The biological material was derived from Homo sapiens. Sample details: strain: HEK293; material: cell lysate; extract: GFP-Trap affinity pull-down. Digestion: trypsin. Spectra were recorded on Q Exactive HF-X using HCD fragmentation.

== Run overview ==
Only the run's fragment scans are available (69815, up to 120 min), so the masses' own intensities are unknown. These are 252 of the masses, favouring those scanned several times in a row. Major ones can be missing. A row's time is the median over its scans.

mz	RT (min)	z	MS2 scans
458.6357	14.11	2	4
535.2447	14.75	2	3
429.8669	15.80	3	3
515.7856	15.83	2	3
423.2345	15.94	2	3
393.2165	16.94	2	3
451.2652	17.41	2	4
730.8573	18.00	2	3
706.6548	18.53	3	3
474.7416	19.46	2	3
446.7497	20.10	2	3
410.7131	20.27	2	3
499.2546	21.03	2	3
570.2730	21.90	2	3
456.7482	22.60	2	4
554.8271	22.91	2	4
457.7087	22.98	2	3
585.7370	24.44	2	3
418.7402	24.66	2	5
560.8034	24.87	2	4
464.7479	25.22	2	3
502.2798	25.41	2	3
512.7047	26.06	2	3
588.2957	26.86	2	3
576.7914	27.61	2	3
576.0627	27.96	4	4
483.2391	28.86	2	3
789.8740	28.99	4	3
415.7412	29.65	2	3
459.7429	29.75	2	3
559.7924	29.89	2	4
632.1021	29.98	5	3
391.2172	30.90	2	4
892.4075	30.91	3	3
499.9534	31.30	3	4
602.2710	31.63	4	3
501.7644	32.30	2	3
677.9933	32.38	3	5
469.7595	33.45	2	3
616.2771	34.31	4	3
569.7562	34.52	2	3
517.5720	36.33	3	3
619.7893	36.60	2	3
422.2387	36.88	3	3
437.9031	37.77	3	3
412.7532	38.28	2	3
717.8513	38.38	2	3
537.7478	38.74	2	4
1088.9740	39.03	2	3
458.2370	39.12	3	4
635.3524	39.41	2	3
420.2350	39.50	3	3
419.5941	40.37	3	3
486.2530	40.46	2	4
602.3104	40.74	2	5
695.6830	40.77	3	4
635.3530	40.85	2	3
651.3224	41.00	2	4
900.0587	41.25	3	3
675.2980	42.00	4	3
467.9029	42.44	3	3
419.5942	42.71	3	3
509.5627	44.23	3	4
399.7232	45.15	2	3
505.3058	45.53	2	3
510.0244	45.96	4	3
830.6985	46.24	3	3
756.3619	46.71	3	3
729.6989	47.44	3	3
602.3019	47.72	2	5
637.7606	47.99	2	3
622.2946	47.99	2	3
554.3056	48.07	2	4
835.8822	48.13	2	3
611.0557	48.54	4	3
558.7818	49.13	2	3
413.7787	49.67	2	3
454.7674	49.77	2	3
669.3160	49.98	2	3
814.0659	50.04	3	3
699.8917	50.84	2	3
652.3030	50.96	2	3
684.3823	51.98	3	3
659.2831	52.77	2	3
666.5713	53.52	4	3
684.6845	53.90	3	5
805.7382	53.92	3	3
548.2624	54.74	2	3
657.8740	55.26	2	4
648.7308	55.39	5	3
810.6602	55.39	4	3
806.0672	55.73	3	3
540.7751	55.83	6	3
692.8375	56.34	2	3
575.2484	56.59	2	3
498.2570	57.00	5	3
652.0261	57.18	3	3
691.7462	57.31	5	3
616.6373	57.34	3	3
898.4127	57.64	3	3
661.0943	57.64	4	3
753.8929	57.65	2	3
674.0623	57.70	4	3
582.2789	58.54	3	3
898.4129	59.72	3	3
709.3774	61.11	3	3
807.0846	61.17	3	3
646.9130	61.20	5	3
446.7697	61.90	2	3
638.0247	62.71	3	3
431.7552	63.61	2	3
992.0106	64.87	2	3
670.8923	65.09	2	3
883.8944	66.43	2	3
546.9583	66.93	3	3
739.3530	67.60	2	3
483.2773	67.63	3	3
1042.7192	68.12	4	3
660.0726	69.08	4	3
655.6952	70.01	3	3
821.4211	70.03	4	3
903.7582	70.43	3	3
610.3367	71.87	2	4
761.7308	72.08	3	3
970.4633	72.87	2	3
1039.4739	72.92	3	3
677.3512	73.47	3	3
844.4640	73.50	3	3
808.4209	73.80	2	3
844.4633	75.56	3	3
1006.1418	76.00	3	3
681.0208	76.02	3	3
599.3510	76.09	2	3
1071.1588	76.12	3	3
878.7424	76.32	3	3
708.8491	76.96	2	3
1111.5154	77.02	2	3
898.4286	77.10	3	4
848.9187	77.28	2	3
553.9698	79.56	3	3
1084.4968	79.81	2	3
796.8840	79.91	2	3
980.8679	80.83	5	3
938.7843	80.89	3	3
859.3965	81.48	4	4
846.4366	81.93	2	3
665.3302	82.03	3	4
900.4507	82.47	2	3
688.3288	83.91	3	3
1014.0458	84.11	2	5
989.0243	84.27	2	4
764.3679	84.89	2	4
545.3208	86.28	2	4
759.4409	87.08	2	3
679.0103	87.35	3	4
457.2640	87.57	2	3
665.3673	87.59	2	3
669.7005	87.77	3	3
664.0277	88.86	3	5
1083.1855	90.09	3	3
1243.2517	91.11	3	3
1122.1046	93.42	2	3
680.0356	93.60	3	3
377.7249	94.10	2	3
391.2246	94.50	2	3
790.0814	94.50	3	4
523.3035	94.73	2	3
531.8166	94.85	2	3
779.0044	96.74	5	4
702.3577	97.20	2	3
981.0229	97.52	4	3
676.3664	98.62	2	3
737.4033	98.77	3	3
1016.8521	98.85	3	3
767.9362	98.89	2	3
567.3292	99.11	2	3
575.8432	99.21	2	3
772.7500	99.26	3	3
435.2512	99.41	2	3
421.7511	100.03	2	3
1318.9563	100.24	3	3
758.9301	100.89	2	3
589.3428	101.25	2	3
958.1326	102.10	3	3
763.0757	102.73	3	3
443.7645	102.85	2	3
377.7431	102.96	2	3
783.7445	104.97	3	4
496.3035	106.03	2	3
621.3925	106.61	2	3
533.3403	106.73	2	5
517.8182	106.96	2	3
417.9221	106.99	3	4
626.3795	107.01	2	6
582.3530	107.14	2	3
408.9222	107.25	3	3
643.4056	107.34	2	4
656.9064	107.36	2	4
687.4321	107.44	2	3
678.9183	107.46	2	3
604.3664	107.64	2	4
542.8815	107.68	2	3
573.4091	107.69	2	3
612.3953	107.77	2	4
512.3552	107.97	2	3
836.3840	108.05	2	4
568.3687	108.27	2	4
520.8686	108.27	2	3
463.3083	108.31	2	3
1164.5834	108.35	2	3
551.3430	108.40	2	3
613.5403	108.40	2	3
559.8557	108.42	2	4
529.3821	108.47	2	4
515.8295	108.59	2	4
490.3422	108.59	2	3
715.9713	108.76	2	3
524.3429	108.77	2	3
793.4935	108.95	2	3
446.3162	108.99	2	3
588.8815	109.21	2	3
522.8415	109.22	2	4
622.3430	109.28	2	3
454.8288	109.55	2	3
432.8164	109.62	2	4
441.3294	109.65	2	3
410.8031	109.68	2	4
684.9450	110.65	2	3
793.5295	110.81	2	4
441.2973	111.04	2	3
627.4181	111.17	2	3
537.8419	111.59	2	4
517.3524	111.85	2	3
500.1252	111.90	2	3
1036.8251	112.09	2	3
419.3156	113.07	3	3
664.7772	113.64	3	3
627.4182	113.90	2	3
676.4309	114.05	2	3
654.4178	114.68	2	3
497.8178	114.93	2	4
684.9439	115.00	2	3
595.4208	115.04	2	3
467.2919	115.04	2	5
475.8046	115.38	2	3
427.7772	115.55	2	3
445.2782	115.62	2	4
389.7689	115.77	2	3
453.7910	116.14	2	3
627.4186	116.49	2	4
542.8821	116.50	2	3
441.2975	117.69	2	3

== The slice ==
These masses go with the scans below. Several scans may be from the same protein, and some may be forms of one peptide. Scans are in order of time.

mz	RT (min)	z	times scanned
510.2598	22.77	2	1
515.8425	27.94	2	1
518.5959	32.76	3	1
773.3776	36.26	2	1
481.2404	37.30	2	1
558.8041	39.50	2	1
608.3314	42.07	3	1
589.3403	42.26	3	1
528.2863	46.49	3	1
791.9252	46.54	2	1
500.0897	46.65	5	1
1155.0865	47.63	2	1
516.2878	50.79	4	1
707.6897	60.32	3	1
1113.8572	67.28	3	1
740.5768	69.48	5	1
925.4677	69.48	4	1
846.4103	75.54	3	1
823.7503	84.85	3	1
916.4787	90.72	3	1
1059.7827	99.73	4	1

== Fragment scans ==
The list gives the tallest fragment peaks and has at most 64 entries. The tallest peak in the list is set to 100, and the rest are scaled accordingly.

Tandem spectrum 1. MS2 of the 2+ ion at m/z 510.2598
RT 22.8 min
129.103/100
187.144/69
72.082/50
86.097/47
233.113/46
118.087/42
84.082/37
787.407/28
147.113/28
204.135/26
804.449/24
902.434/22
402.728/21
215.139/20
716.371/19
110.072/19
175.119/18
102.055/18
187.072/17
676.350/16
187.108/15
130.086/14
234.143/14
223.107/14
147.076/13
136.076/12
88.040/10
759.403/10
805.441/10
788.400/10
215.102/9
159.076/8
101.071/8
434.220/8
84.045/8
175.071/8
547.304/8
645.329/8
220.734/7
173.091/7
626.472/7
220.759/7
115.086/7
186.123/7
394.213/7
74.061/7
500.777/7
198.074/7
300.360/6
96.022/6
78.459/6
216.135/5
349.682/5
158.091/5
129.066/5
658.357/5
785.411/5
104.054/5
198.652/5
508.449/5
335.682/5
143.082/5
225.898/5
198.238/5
Ranked matches:
- GSVRGTSAADV (prob. 90%)
From: Phosphatidylinositol transfer protein beta isoform (PITPNB, P48739)
Fragment ions: 72.082 immonium V, 233.113 y2, 118.087 y1, 787.407 b9, 902.434 b10, 716.371 b8, 88.040 immonium D, 215.102 y2-H2O, 645.329 b7, 394.213 b9++, 74.061 immonium T, 216.135 a3, 349.682 b8-H2O++

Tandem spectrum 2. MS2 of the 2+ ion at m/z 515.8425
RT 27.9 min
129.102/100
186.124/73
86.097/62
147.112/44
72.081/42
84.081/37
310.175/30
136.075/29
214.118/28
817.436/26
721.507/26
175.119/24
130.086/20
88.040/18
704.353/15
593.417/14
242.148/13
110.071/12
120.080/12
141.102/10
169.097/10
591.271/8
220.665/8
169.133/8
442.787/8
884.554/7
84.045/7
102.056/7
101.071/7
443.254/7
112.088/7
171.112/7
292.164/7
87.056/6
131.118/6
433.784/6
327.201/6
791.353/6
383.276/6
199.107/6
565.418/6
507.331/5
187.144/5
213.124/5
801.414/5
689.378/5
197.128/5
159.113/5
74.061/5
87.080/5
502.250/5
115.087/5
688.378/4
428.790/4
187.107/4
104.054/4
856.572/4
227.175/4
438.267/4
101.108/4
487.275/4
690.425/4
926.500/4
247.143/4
Ranked matches:
- RLIPIKYK (prob. 95%)
From: Myeloid differentiation primary response protein MyD88 (MYD88, Q99836)
Fragment ions: 129.102 y1-H2O, 86.097 immonium L/I, 147.112 y1, 84.081 immonium K-NH3, 310.175 y2, 136.075 immonium Y, 721.507 b6, 130.086 y1-NH3, 593.417 b5, 442.787 b7++, 884.554 b7, 112.088 immonium R-NH3, 292.164 y2-H2O, 433.784 b7-H2O++, 383.276 b3, 565.418 a5, 507.331 p-NH3++, 856.572 a7, 438.267 y3, 101.108 immonium K

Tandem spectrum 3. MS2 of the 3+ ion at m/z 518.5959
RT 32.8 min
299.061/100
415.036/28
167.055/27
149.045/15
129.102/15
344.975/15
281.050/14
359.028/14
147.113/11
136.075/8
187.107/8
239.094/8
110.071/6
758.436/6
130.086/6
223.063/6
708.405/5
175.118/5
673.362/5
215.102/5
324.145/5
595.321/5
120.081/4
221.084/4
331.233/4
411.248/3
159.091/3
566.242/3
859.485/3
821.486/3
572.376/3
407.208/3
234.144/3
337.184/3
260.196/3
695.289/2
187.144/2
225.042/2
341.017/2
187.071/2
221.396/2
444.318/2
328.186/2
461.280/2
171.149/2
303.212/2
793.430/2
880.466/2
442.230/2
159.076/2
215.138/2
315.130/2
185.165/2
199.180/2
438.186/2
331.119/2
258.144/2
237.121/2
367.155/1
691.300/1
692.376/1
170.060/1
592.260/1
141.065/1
Ranked matches:
- WHNQETGEQIAIK (prob. 90%)
From: Inhibitor of nuclear factor kappa-B kinase subunit beta (IKBKB, O14920)
Fragment ions: 129.102 y1-H2O, 147.113 y1, 110.071 immonium H, 758.436 y7, 130.086 y1-NH3, 324.145 b2, 331.233 y3, 159.091 immonium W, 566.242 b4, 859.485 y8, 572.376 y5, 260.196 y2, 695.289 b5, 444.318 y4, 438.186 b3

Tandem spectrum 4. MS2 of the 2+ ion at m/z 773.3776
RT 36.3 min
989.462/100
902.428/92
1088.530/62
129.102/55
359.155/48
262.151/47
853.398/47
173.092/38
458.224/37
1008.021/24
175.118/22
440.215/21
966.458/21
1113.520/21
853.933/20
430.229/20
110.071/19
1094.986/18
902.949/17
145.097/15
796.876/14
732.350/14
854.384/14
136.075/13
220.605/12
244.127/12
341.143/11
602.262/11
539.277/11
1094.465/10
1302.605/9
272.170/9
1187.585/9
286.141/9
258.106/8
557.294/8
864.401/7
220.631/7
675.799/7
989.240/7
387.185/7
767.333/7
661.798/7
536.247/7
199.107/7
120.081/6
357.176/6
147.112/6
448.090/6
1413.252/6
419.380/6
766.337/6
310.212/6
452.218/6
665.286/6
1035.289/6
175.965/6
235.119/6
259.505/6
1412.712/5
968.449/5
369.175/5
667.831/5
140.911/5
Ranked matches:
- TAADVVSPGANSVDSR (prob. 99%)
From: OTU domain-containing protein 4 (OTUD4, Q01804)
Fragment ions: 989.462 y10, 902.428 y9, 1088.530 y11, 359.155 b4, 262.151 y2, 173.092 b2, 458.224 b5, 175.118 y1, 440.215 b5-H2O, 966.458 b11-NH3, 430.229 a5, 145.097 a2, 244.127 b3, 341.143 b4-H2O, 539.277 b6-H2O, 1187.585 y12, 286.141 int ADV, 258.106 int AAD, 557.294 b6, 357.176 int AADV

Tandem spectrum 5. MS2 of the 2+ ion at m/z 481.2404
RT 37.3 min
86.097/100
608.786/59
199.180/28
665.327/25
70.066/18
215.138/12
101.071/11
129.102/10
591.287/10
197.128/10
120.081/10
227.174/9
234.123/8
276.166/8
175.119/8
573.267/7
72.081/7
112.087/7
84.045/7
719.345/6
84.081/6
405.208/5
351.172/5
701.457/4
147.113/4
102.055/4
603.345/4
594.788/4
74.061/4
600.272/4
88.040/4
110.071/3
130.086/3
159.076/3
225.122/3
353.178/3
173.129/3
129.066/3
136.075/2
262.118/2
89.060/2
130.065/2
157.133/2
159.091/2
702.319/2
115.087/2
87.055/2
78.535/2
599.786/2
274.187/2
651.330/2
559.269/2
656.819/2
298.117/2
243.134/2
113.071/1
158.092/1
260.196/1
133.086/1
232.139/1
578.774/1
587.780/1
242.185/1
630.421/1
Ranked matches:
- EIQWETR (prob. 99%)
From: Oxysterol-binding protein-related protein 9 (OSBPL9, Q96SU4)
Fragment ions: 86.097 immonium L/I, 215.138 a2, 101.071 immonium Q, 591.287 y4, 276.166 y2, 175.119 y1, 112.087 immonium R-NH3, 84.045 immonium E-H2O, 719.345 y5, 405.208 y3, 351.172 y5-H2O++, 102.055 a1, 74.061 immonium T, 225.122 b2-H2O, 353.178 b3-H2O, 159.091 immonium W, 702.319 y5-NH3, 243.134 b2, 158.092 y1-NH3

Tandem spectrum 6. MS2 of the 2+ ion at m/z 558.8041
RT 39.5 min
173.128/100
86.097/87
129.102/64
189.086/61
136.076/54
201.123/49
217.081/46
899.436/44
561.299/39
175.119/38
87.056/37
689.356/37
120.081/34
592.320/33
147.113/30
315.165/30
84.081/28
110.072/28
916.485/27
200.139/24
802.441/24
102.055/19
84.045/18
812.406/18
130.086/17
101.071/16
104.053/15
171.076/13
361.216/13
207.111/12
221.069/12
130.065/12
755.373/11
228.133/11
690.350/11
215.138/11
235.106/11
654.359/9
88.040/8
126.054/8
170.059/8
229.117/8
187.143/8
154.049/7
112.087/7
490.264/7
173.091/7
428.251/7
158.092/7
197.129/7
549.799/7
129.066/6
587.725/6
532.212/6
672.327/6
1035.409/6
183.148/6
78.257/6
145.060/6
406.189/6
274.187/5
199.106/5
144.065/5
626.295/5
Ranked matches:
- SLNLQAESVR (prob. 99%)
From: Tyrosine-protein phosphatase non-receptor type 13 (PTPN13, Q12923)
Fragment ions: 173.128 a2, 86.097 immonium L/I, 201.123 b2, 561.299 y5, 175.119 y1, 87.056 immonium N, 689.356 y6, 315.165 b3, 916.485 y8, 802.441 y7, 102.055 immonium E, 84.045 immonium E-H2O, 101.071 immonium Q, 361.216 y3, 112.087 immonium R-NH3, 490.264 y4, 428.251 b4, 158.092 y1-NH3, 549.799 p-H2O++, 672.327 y6-NH3, 274.187 y2

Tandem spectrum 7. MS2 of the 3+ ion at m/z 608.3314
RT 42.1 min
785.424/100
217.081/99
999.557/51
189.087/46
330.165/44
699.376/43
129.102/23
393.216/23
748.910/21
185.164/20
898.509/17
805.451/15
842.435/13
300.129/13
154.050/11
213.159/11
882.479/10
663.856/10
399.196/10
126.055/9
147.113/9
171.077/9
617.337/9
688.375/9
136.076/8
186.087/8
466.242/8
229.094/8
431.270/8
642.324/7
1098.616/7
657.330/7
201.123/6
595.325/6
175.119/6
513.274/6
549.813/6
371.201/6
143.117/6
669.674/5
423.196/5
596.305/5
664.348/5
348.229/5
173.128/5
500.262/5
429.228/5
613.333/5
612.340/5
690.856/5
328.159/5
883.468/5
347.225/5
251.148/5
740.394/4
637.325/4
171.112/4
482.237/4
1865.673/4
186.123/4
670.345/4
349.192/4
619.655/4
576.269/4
Ranked matches:
- GDRVLAVNGVSLEGATHK (prob. 90%)
From: Tyrosine-protein phosphatase non-receptor type 13 (PTPN13, Q12923)
Fragment ions: 129.102 y1-H2O, 842.435 y8, 882.479 b9, 147.113 y1, 642.324 y6, 595.325 b6-NH3, 513.274 y5, 612.340 b6, 883.468 y17++
Likely also present: SELVANNVTLPAGEQRK, charge 3, m/z 609.33; its peaks: 217.081 b2, 330.165 b3, 431.270 y3, 617.337 y5, 688.375 y6, 785.424 y7, 898.509 y8, 999.557 y9

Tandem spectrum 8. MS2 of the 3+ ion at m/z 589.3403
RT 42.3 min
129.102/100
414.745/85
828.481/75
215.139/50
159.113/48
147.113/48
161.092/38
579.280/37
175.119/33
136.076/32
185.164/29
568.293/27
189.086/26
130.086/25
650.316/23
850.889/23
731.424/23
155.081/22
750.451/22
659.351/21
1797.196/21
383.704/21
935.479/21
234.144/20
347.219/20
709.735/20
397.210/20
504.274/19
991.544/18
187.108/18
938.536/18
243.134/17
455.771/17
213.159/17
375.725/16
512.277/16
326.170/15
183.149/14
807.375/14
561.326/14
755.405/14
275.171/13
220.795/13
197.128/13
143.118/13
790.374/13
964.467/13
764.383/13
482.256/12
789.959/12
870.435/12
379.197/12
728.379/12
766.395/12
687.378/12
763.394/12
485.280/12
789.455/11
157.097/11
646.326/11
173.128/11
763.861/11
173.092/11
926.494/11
Ranked matches:
- TSGPEKKPIPGIDVLSK (prob. 90%)
From: Tyrosine-protein phosphatase non-receptor type 13 (PTPN13, Q12923)
Fragment ions: 129.102 y1-H2O, 414.745 y8++, 828.481 y8, 215.139 y4-NH3++, 147.113 y1, 161.092 a2, 189.086 b2, 130.086 y1-NH3, 731.424 y7, 234.144 y2, 938.536 b9, 561.326 y5, 789.959 y15++ isotope, 728.379 b7, 789.455 y15++

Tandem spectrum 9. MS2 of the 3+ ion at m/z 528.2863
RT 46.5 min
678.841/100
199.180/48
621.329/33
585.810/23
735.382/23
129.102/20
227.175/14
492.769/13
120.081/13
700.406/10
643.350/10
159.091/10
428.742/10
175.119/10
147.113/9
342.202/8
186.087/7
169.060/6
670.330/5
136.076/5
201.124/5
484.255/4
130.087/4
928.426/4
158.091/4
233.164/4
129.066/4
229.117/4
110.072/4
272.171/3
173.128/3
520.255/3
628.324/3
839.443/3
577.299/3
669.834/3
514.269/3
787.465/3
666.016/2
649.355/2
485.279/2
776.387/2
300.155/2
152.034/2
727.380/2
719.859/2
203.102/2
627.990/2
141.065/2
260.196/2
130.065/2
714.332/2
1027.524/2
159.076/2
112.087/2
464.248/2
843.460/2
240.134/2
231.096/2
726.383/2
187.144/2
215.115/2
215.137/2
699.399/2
Ranked matches:
- LLDAWQGRPGASVGR (prob. 99%)
From: Myeloid differentiation primary response protein MyD88 (MYD88, Q99836)
Fragment ions: 678.841 y13++, 199.180 a2, 621.329 y12++, 585.810 y11++, 735.382 y14++, 227.175 b2, 492.769 y10++, 643.350 y7, 159.091 immonium W, 428.742 y9++, 175.119 y1, 342.202 b3, 186.087 int QG, 670.330 y13-NH3++, 201.124 int LD-CO, 484.255 y10-NH3++, 158.091 y1-NH3, 129.066 int GA, 229.117 int LD, 839.443 y9-NH3, 577.299 y11-NH3++, 669.834 y13-H2O++, 300.155 int LDA, 727.380 b6, 141.065 int AS-H2O, 159.076 int AS, 112.087 immonium R-NH3, 726.383 y14-H2O++, 215.115 y2-NH3

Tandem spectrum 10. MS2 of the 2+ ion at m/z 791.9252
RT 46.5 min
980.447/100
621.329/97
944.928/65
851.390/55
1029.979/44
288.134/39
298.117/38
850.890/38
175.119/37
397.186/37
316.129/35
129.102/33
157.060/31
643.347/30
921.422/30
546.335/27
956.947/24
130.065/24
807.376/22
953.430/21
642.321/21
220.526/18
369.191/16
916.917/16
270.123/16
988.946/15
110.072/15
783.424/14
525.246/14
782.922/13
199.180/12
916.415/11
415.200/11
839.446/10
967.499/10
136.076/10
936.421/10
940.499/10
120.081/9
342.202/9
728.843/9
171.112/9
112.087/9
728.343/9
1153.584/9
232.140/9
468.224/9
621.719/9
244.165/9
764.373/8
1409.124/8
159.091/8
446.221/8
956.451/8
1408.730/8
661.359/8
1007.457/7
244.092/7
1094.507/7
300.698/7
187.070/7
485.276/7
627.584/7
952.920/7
The same neutral mass as scan 9, at another charge and at about the same time. Shared peaks include scan 9's b3, y1, y7 and y12++.
Ranked matches:
- LLDAWQGRPGASVGR (prob. 90%)
From: Myeloid differentiation primary response protein MyD88 (MYD88, Q99836)
Fragment ions: 621.329 y12++, 175.119 y1, 643.347 y7, 783.424 p-H2O++ isotope, 782.922 p-H2O++, 199.180 a2, 839.446 y9-NH3, 967.499 y10-NH3, 940.499 b8, 342.202 b3, 112.087 immonium R-NH3, 1153.584 y11-NH3, 232.140 y2, 159.091 immonium W, 1408.730 b14

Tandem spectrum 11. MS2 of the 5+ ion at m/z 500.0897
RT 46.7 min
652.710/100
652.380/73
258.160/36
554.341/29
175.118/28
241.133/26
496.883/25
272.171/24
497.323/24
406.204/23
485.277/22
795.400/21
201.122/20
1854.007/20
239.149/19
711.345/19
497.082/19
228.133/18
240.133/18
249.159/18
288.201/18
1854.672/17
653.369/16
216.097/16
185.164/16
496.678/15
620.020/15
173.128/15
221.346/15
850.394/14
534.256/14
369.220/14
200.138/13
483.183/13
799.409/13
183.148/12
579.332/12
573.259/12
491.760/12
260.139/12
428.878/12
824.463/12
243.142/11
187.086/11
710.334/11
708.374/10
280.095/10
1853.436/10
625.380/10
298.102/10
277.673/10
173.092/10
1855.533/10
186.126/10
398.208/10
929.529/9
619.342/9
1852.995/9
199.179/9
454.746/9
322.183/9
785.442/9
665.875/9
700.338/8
Ranked matches:
- WVQKPPLNIQRPLVDSAGPRPK (prob. 90%)
From: Tastin (TROAP, Q12815)
Fragment ions: 652.710 y18+++ isotope, 652.380 y18+++, 258.160 a2, 554.341 y5, 496.883 p-NH3^5 isotope, 497.323 y4, 1854.007 b16-H2O, 497.082 p-NH3^5 2nd isotope, 249.159 y4++, 216.097 int SAG, 496.678 p-NH3^5, 620.020 y17+++, 824.463 y15++, 625.380 y6, 277.673 y5++, 929.529 y17++, 454.746 y9-H2O++

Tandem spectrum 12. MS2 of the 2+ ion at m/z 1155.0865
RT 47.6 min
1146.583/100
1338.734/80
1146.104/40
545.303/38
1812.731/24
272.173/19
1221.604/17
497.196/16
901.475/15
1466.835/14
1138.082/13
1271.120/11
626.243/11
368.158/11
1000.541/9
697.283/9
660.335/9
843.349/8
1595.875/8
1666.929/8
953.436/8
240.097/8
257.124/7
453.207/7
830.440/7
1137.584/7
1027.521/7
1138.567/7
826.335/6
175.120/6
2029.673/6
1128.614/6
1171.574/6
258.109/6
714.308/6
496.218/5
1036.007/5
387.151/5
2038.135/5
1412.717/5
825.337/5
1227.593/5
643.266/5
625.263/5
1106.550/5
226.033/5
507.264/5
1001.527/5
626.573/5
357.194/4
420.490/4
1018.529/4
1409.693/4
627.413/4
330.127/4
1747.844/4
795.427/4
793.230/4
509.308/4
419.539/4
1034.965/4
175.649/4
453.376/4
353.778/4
Ranked matches:
- QQQEEAEKPLQVAAVDSSVPR (prob. 99%)
From: Myeloid differentiation primary response protein MyD88 (MYD88, Q99836)
Fragment ions: 1146.583 p-NH3++, 1338.734 y13, 1146.104 p-H2O++, 545.303 y5, 272.173 y2, 497.196 b4-NH3, 901.475 y9, 1466.835 y14, 626.243 b5-NH3, 368.158 b3-NH3, 1000.541 y10, 697.283 b6-NH3, 660.335 y6, 843.349 b7, 1595.875 y15, 1666.929 y16, 953.436 b8-H2O, 240.097 b2-NH3, 257.124 b2, 830.440 y8, 826.335 b7-NH3, 175.120 y1, 1128.614 y11, 258.109 int QE, 714.308 b6, 496.218 b4-H2O, 387.151 int QEE, 825.337 b7-H2O, 643.266 b5, 625.263 b5-H2O, 357.194 a3, 1018.529 y19-NH3++, 330.127 int EEA, 1747.844 b16-NH3, 509.308 int PLQVA

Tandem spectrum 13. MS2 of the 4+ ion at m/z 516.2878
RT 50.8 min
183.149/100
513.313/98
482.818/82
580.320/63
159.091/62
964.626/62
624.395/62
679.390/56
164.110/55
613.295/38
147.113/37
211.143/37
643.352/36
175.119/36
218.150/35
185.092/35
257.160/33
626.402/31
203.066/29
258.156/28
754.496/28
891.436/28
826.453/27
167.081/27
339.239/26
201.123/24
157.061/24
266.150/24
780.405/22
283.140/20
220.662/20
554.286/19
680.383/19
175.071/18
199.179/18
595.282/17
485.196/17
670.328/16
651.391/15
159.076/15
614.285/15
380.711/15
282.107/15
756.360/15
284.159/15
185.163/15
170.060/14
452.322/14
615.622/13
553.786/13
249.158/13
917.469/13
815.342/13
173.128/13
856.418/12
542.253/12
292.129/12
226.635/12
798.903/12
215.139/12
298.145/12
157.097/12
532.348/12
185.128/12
Ranked matches:
- SDKPNASDPSVPLKIPLQR (prob. 99%)
From: Mitochondrial genome maintenance exonuclease 1 (MGME1, Q9BQP7)
Fragment ions: 513.313 y4, 482.818 y8++, 964.626 y8, 624.395 y11++, 613.295 b6, 175.119 y1, 257.160 y4++, 626.402 y5, 203.066 b2, 754.496 y6, 339.239 int PLK, 266.150 int PSV-H2O, 283.140 int PNA, 175.071 a2, 595.282 b6-H2O, 485.196 int PNASD, 284.159 int PSV, 452.322 int PLKI, 815.342 b8, 542.253 b5, 298.145 b6-H2O++, 532.348 y9++

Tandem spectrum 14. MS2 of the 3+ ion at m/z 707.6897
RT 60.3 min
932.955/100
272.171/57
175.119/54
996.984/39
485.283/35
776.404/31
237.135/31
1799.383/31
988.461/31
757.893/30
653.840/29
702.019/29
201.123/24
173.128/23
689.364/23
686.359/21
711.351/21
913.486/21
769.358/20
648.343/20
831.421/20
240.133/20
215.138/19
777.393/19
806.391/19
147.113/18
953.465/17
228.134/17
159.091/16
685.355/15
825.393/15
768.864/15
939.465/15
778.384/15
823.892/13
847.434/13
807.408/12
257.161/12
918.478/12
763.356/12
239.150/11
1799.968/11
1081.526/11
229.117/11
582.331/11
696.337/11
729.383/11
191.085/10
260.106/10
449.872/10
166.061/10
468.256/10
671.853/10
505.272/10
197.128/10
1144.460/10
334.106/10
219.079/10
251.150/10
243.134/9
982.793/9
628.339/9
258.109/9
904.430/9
Ranked matches:
- KQGGTLDDLEEQARELYR (prob. 90%)
From: Inhibitor of nuclear factor kappa-B kinase subunit beta (IKBKB, O14920)
Fragment ions: 932.955 y16++, 175.119 y1, 996.984 y17++, 653.840 y10++, 702.019 p-NH3+++, 711.351 y11++, 240.133 b2-NH3, 768.864 y12++, 257.161 b2, 918.478 y7-NH3, 239.150 b2-H2O, 468.256 y7++

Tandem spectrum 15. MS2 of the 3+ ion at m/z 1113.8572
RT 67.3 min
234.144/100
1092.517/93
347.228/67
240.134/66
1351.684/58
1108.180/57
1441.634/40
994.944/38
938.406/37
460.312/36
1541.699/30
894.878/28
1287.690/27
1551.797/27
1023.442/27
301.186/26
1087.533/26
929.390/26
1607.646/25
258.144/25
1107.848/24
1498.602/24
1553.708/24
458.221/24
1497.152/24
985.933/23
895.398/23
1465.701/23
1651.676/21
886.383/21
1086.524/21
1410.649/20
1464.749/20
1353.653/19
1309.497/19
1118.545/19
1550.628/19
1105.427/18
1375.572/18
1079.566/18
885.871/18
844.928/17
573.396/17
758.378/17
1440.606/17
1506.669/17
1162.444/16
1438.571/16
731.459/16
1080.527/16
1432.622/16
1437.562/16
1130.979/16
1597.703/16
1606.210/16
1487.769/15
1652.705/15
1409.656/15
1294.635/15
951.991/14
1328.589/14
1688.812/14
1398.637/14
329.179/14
Ranked matches:
- KESESCD(-h2o)CLQGFQLTHSLGGGTGSGM(ox)GTLLISK (prob. 20%)
- KES(-h2o)ESCDCLQGFQLTHSLGGGTGSGM(ox)GTLLISK (prob. 20%)
- KESES(-h2o)CDCLQGFQLTHSLGGGTGSGM(ox)GTLLISK (prob. 20%)
- KESE(-h2o)SCDCLQGFQLTHSLGGGTGSGM(ox)GTLLISK (prob. 20%)
From: Tubulin beta-2A chain (TUBB2A, Q13885) (or a close relative)
Fragment ions for the leading candidate: 234.144 y2, 1092.517 p-CH4SO+++, 347.228 y3, 240.134 b2-H2O, 1351.684 y15, 1108.180 p-NH3+++, 994.944 b18++, 938.406 b17++, 460.312 y4, 1541.699 y31++, 894.878 b16++, 1551.797 y17, 1023.442 b19++, 929.390 b17-H2O++, 258.144 b2, 1107.848 p-H2O+++, 1553.708 b31++, 1497.152 b30++, 985.933 b18-H2O++, 1651.676 b15, 886.383 b16-NH3++, 1464.749 y16, 1309.497 b12, 1550.628 b14, 1105.427 b10, 1375.572 b28-NH3++, 1079.566 y11, 885.871 b16-H2O++, 844.928 y18++, 573.396 y5, 1440.606 b29++, 1162.444 b11, 1438.571 b13 isotope, 731.459 y7, 1437.562 b13, 1130.979 b22++, 1597.703 y32-NH3++, 1606.210 y32++, 1294.635 y14, 951.991 y20++

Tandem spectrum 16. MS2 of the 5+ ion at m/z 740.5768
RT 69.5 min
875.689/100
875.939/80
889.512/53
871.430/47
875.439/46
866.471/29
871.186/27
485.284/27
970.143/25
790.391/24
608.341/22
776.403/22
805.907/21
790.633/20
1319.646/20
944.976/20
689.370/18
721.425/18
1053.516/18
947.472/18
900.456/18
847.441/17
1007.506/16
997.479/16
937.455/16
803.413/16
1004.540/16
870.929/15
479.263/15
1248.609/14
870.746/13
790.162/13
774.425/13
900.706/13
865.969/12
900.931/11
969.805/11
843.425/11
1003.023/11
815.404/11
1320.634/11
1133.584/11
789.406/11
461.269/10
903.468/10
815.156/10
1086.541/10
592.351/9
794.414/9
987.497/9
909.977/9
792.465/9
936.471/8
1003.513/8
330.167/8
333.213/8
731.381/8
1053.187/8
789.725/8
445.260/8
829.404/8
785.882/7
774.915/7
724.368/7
Ranked matches:
- TVEIVHIDIADRSQVEPADYKADEDPALFQSVK (prob. 99%)
From: Phosphatidylinositol transfer protein beta isoform (PITPNB, P48739)
Fragment ions: 889.512 y8, 970.143 b26+++ isotope, 608.341 y5, 805.907 y14++, 1319.646 y12, 721.425 y6, 1053.516 y28+++ isotope, 947.472 y17++, 1007.506 y27+++, 937.455 b25+++, 1004.540 y9, 479.263 int EIVH, 1248.609 y11, 969.805 b26+++, 1133.584 y10, 461.269 y4, 903.468 b16++, 792.465 b7, 330.167 b3, 333.213 y3, 1053.187 y28+++, 445.260 y8++, 724.368 y13++

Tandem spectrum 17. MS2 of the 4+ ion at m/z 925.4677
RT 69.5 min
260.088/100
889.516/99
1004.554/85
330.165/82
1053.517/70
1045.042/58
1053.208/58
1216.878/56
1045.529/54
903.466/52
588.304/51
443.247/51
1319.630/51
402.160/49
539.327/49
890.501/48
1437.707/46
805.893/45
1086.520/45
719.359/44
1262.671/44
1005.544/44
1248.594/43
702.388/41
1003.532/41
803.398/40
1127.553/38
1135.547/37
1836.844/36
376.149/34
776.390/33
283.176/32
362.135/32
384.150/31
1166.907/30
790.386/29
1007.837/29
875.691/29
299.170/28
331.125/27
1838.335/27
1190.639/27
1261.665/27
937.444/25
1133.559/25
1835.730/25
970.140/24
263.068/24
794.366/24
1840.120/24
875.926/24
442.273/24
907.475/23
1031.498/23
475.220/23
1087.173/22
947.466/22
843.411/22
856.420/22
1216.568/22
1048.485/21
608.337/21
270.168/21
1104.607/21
The same neutral mass as scan 16, in a different charge state and at about the same time. Shared peaks include that scan's y5, y8, y9, y10, y11, y12, y14++ and y17++.
Ranked matches:
- TVEIVHIDIADRSQVEPADYKADEDPALFQSVK (prob. 90%)
From: Phosphatidylinositol transfer protein beta isoform (PITPNB, P48739)
Fragment ions: 889.516 y8, 1004.554 y9, 330.165 b3, 1045.042 b19++, 903.466 b16++, 443.247 b4, 1319.630 y12, 805.893 y14++, 1248.594 y11, 1166.907 y31+++, 937.444 b25+++, 1133.559 y10, 907.475 b8, 947.466 y17++, 608.337 y5

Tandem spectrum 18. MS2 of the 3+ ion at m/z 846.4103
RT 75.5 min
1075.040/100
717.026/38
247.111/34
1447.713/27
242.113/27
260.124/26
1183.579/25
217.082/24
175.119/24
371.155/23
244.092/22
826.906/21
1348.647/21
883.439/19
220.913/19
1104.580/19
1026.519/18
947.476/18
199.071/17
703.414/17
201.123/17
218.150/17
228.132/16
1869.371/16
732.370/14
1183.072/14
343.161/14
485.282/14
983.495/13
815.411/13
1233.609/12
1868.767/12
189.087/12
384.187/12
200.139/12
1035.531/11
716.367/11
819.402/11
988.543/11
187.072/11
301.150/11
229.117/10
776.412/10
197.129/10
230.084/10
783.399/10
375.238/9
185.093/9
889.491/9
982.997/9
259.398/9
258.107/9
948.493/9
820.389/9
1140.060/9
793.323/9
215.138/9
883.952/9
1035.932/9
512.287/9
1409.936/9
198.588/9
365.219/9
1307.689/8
Ranked matches:
- TASEPSAQLSYASTGREFAAFFAK (prob. 90%)
From: Exocyst complex component 4 (EXOC4, Q96A65)
Fragment ions: 1075.040 y20++, 242.113 b3-H2O, 260.124 b3, 1183.579 y22++ isotope, 371.155 b4-H2O, 826.906 y15++, 883.439 y16++, 1026.519 y19++, 947.476 y17++, 201.123 y2-NH3, 218.150 y2, 1183.072 y22++, 983.495 y18++ isotope, 384.187 int PSAQ, 200.139 y2-H2O, 783.399 y14++, 982.997 y18++, 512.287 y4, 365.219 y3

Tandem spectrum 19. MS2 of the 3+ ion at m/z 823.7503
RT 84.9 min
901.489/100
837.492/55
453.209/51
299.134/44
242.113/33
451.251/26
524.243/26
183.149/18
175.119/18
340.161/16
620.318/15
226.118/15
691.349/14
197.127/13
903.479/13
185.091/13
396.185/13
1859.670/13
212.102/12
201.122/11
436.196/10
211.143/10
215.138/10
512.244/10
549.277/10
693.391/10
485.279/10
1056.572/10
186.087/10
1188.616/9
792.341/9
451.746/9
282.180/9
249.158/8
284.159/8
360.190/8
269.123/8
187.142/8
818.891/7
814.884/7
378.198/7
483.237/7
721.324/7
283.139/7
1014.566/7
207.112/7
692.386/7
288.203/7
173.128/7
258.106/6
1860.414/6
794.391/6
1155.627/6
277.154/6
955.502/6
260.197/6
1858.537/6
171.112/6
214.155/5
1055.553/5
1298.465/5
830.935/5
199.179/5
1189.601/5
Ranked matches:
- (ac)-AAGGPGAGSAAPVSSTSSLPLAALNM(ox)R (prob. 99%)
From: Myeloid differentiation primary response protein MyD88 (MYD88, Q99836)
Fragment ions: 901.489 y8, 837.492 y8-CH4SO, 453.209 b6, 299.134 b4, 242.113 b3, 451.251 y8++, 524.243 b7, 183.149 int LP-CO, 175.119 y1, 620.318 y5, 226.118 int PGA, 691.349 y6, 197.127 int PV, 185.091 b2, 396.185 b5, 212.102 int GGP, 201.122 int SL, 436.196 y3, 211.143 int LP, 549.277 y4, 485.279 y4-CH4SO, 186.087 int AGG, 282.180 int PLA, 284.159 int PVS, 269.123 int GGPG, 721.324 b10-H2O, 283.139 int AGGP, 1014.566 y9, 173.128 int SL-CO

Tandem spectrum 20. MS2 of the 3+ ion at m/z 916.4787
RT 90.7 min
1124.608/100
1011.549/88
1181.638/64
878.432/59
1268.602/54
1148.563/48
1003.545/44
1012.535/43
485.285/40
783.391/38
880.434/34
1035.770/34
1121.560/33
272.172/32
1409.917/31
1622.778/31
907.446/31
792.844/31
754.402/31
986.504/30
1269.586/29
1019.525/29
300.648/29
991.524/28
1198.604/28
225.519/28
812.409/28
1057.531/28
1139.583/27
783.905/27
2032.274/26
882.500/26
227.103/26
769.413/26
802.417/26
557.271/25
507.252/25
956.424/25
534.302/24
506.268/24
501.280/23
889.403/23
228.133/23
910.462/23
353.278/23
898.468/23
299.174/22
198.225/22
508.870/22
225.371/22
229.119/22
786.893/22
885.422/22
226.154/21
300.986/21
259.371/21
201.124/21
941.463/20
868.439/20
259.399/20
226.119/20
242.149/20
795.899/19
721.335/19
Ranked matches:
- LGRDDVLLELGPSIEEDCQKYILK picked at isotope +1 (prob. 75%)
From: Myeloid differentiation primary response protein MyD88 (MYD88, Q99836), if the peptide is right
Fragment ions: 1124.608 b10, 1011.549 b9, 1181.638 b11, 1268.602 y10, 783.391 y13++, 1121.560 y9-H2O, 1622.778 y14, 1139.583 y9, 882.500 b8, 769.413 b7, 557.271 b5, 506.268 b9++, 910.462 p-NH3+++, 868.439 y15++, 795.899 b15-NH3++

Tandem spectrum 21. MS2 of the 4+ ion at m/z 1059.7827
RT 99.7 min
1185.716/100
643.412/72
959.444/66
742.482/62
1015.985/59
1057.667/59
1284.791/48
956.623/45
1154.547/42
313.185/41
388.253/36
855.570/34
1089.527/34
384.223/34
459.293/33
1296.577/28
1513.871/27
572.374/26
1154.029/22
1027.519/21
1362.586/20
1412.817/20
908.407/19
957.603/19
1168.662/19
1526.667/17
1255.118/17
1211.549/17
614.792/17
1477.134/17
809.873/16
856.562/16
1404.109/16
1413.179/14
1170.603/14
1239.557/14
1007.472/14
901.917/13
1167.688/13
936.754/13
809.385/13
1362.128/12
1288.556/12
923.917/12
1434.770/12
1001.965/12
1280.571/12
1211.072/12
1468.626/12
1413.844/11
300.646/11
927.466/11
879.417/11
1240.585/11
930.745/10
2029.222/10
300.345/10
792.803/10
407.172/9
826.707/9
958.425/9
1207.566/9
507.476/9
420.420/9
Ranked matches:
- AIQAYGM(ox)KPHDIFEANDLFENGNMTQVQTTLVALAGLAK (prob. 99%)
From: Calponin-3 (CNN3, Q15417)
Fragment ions: 1185.716 y12, 643.412 y7, 959.444 b17++, 742.482 y8, 1015.985 b18++, 1057.667 y11, 1284.791 y13, 956.623 y10, 313.185 b3, 388.253 y4, 855.570 y9, 1089.527 b19++, 384.223 b4, 459.293 y5, 1296.577 b23++, 1513.871 y15, 572.374 y6, 1154.029 b20++, 908.407 b24+++, 1211.549 b11-NH3, 614.792 b11++, 1404.109 b25-NH3++, 1239.557 b22++, 1007.472 b18-NH3++, 901.917 b16++, 1167.688 y12-H2O, 809.385 b14++, 1362.128 b24++, 1211.072 b21++, 826.707 b22+++

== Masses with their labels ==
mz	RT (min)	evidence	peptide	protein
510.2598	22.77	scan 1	GSVRGTSAADV	PITPNB
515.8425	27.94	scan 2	RLIPIKYK	MYD88
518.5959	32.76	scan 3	WHNQETGEQIAIK	IKBKB
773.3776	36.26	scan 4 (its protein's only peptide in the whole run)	TAADVVSPGANSVDSR	OTUD4 (rests on one peptide)
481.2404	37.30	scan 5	EIQWETR	OSBPL9
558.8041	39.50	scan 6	SLNLQAESVR	PTPN13
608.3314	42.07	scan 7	GDRVLAVNGVSLEGATHK	PTPN13
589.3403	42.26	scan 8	TSGPEKKPIPGIDVLSK	PTPN13
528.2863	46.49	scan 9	LLDAWQGRPGASVGR	MYD88
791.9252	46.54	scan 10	LLDAWQGRPGASVGR	MYD88
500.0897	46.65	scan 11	WVQKPPLNIQRPLVDSAGPRPK	TROAP
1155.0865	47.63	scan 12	QQQEEAEKPLQVAAVDSSVPR	MYD88
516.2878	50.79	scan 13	SDKPNASDPSVPLKIPLQR	MGME1
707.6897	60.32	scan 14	KQGGTLDDLEEQARELYR	IKBKB
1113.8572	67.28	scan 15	KESESCD(-h2o)CLQGFQLTHSLGGGTGSGM(ox)GTLLISK (site uncertain)	TUBB2A (or a close relative)
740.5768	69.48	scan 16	TVEIVHIDIADRSQVEPADYKADEDPALFQSVK	PITPNB
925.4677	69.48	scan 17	TVEIVHIDIADRSQVEPADYKADEDPALFQSVK	PITPNB
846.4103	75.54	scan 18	TASEPSAQLSYASTGREFAAFFAK	EXOC4
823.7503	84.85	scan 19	(ac)-AAGGPGAGSAAPVSSTSSLPLAALNM(ox)R	MYD88
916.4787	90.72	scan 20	LGRDDVLLELGPSIEEDCQKYILK picked at isotope +1 (uncertain)	MYD88, if the peptide is right
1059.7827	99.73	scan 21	AIQAYGM(ox)KPHDIFEANDLFENGNMTQVQTTLVALAGLAK	CNN3

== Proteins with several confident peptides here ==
- Scans 1, 16 and 17: 2 peptides of Phosphatidylinositol transfer protein beta isoform (PITPNB, P48739). These scans cover residues 135-167 and 261-271 of its 271 residues.
- Scans 2, 9, 10, 12 and 19: 4 peptides of Myeloid differentiation primary response protein MyD88 (MYD88, Q99836). These scans cover residues 2-28, 74-88, 120-140 and 251-258 of its 296 residues. Scan 20 may belong here too.
- Scans 3 and 14: 2 peptides of Inhibitor of nuclear factor kappa-B kinase subunit beta (IKBKB, O14920). These scans cover residues 32-44 and 555-572 of its 756 residues.
- Scans 6, 7 and 8: 3 peptides of Tyrosine-protein phosphatase non-receptor type 13 (PTPN13, Q12923). These scans cover residues 279-295, 890-899 and 1415-1432 of its 2485 residues.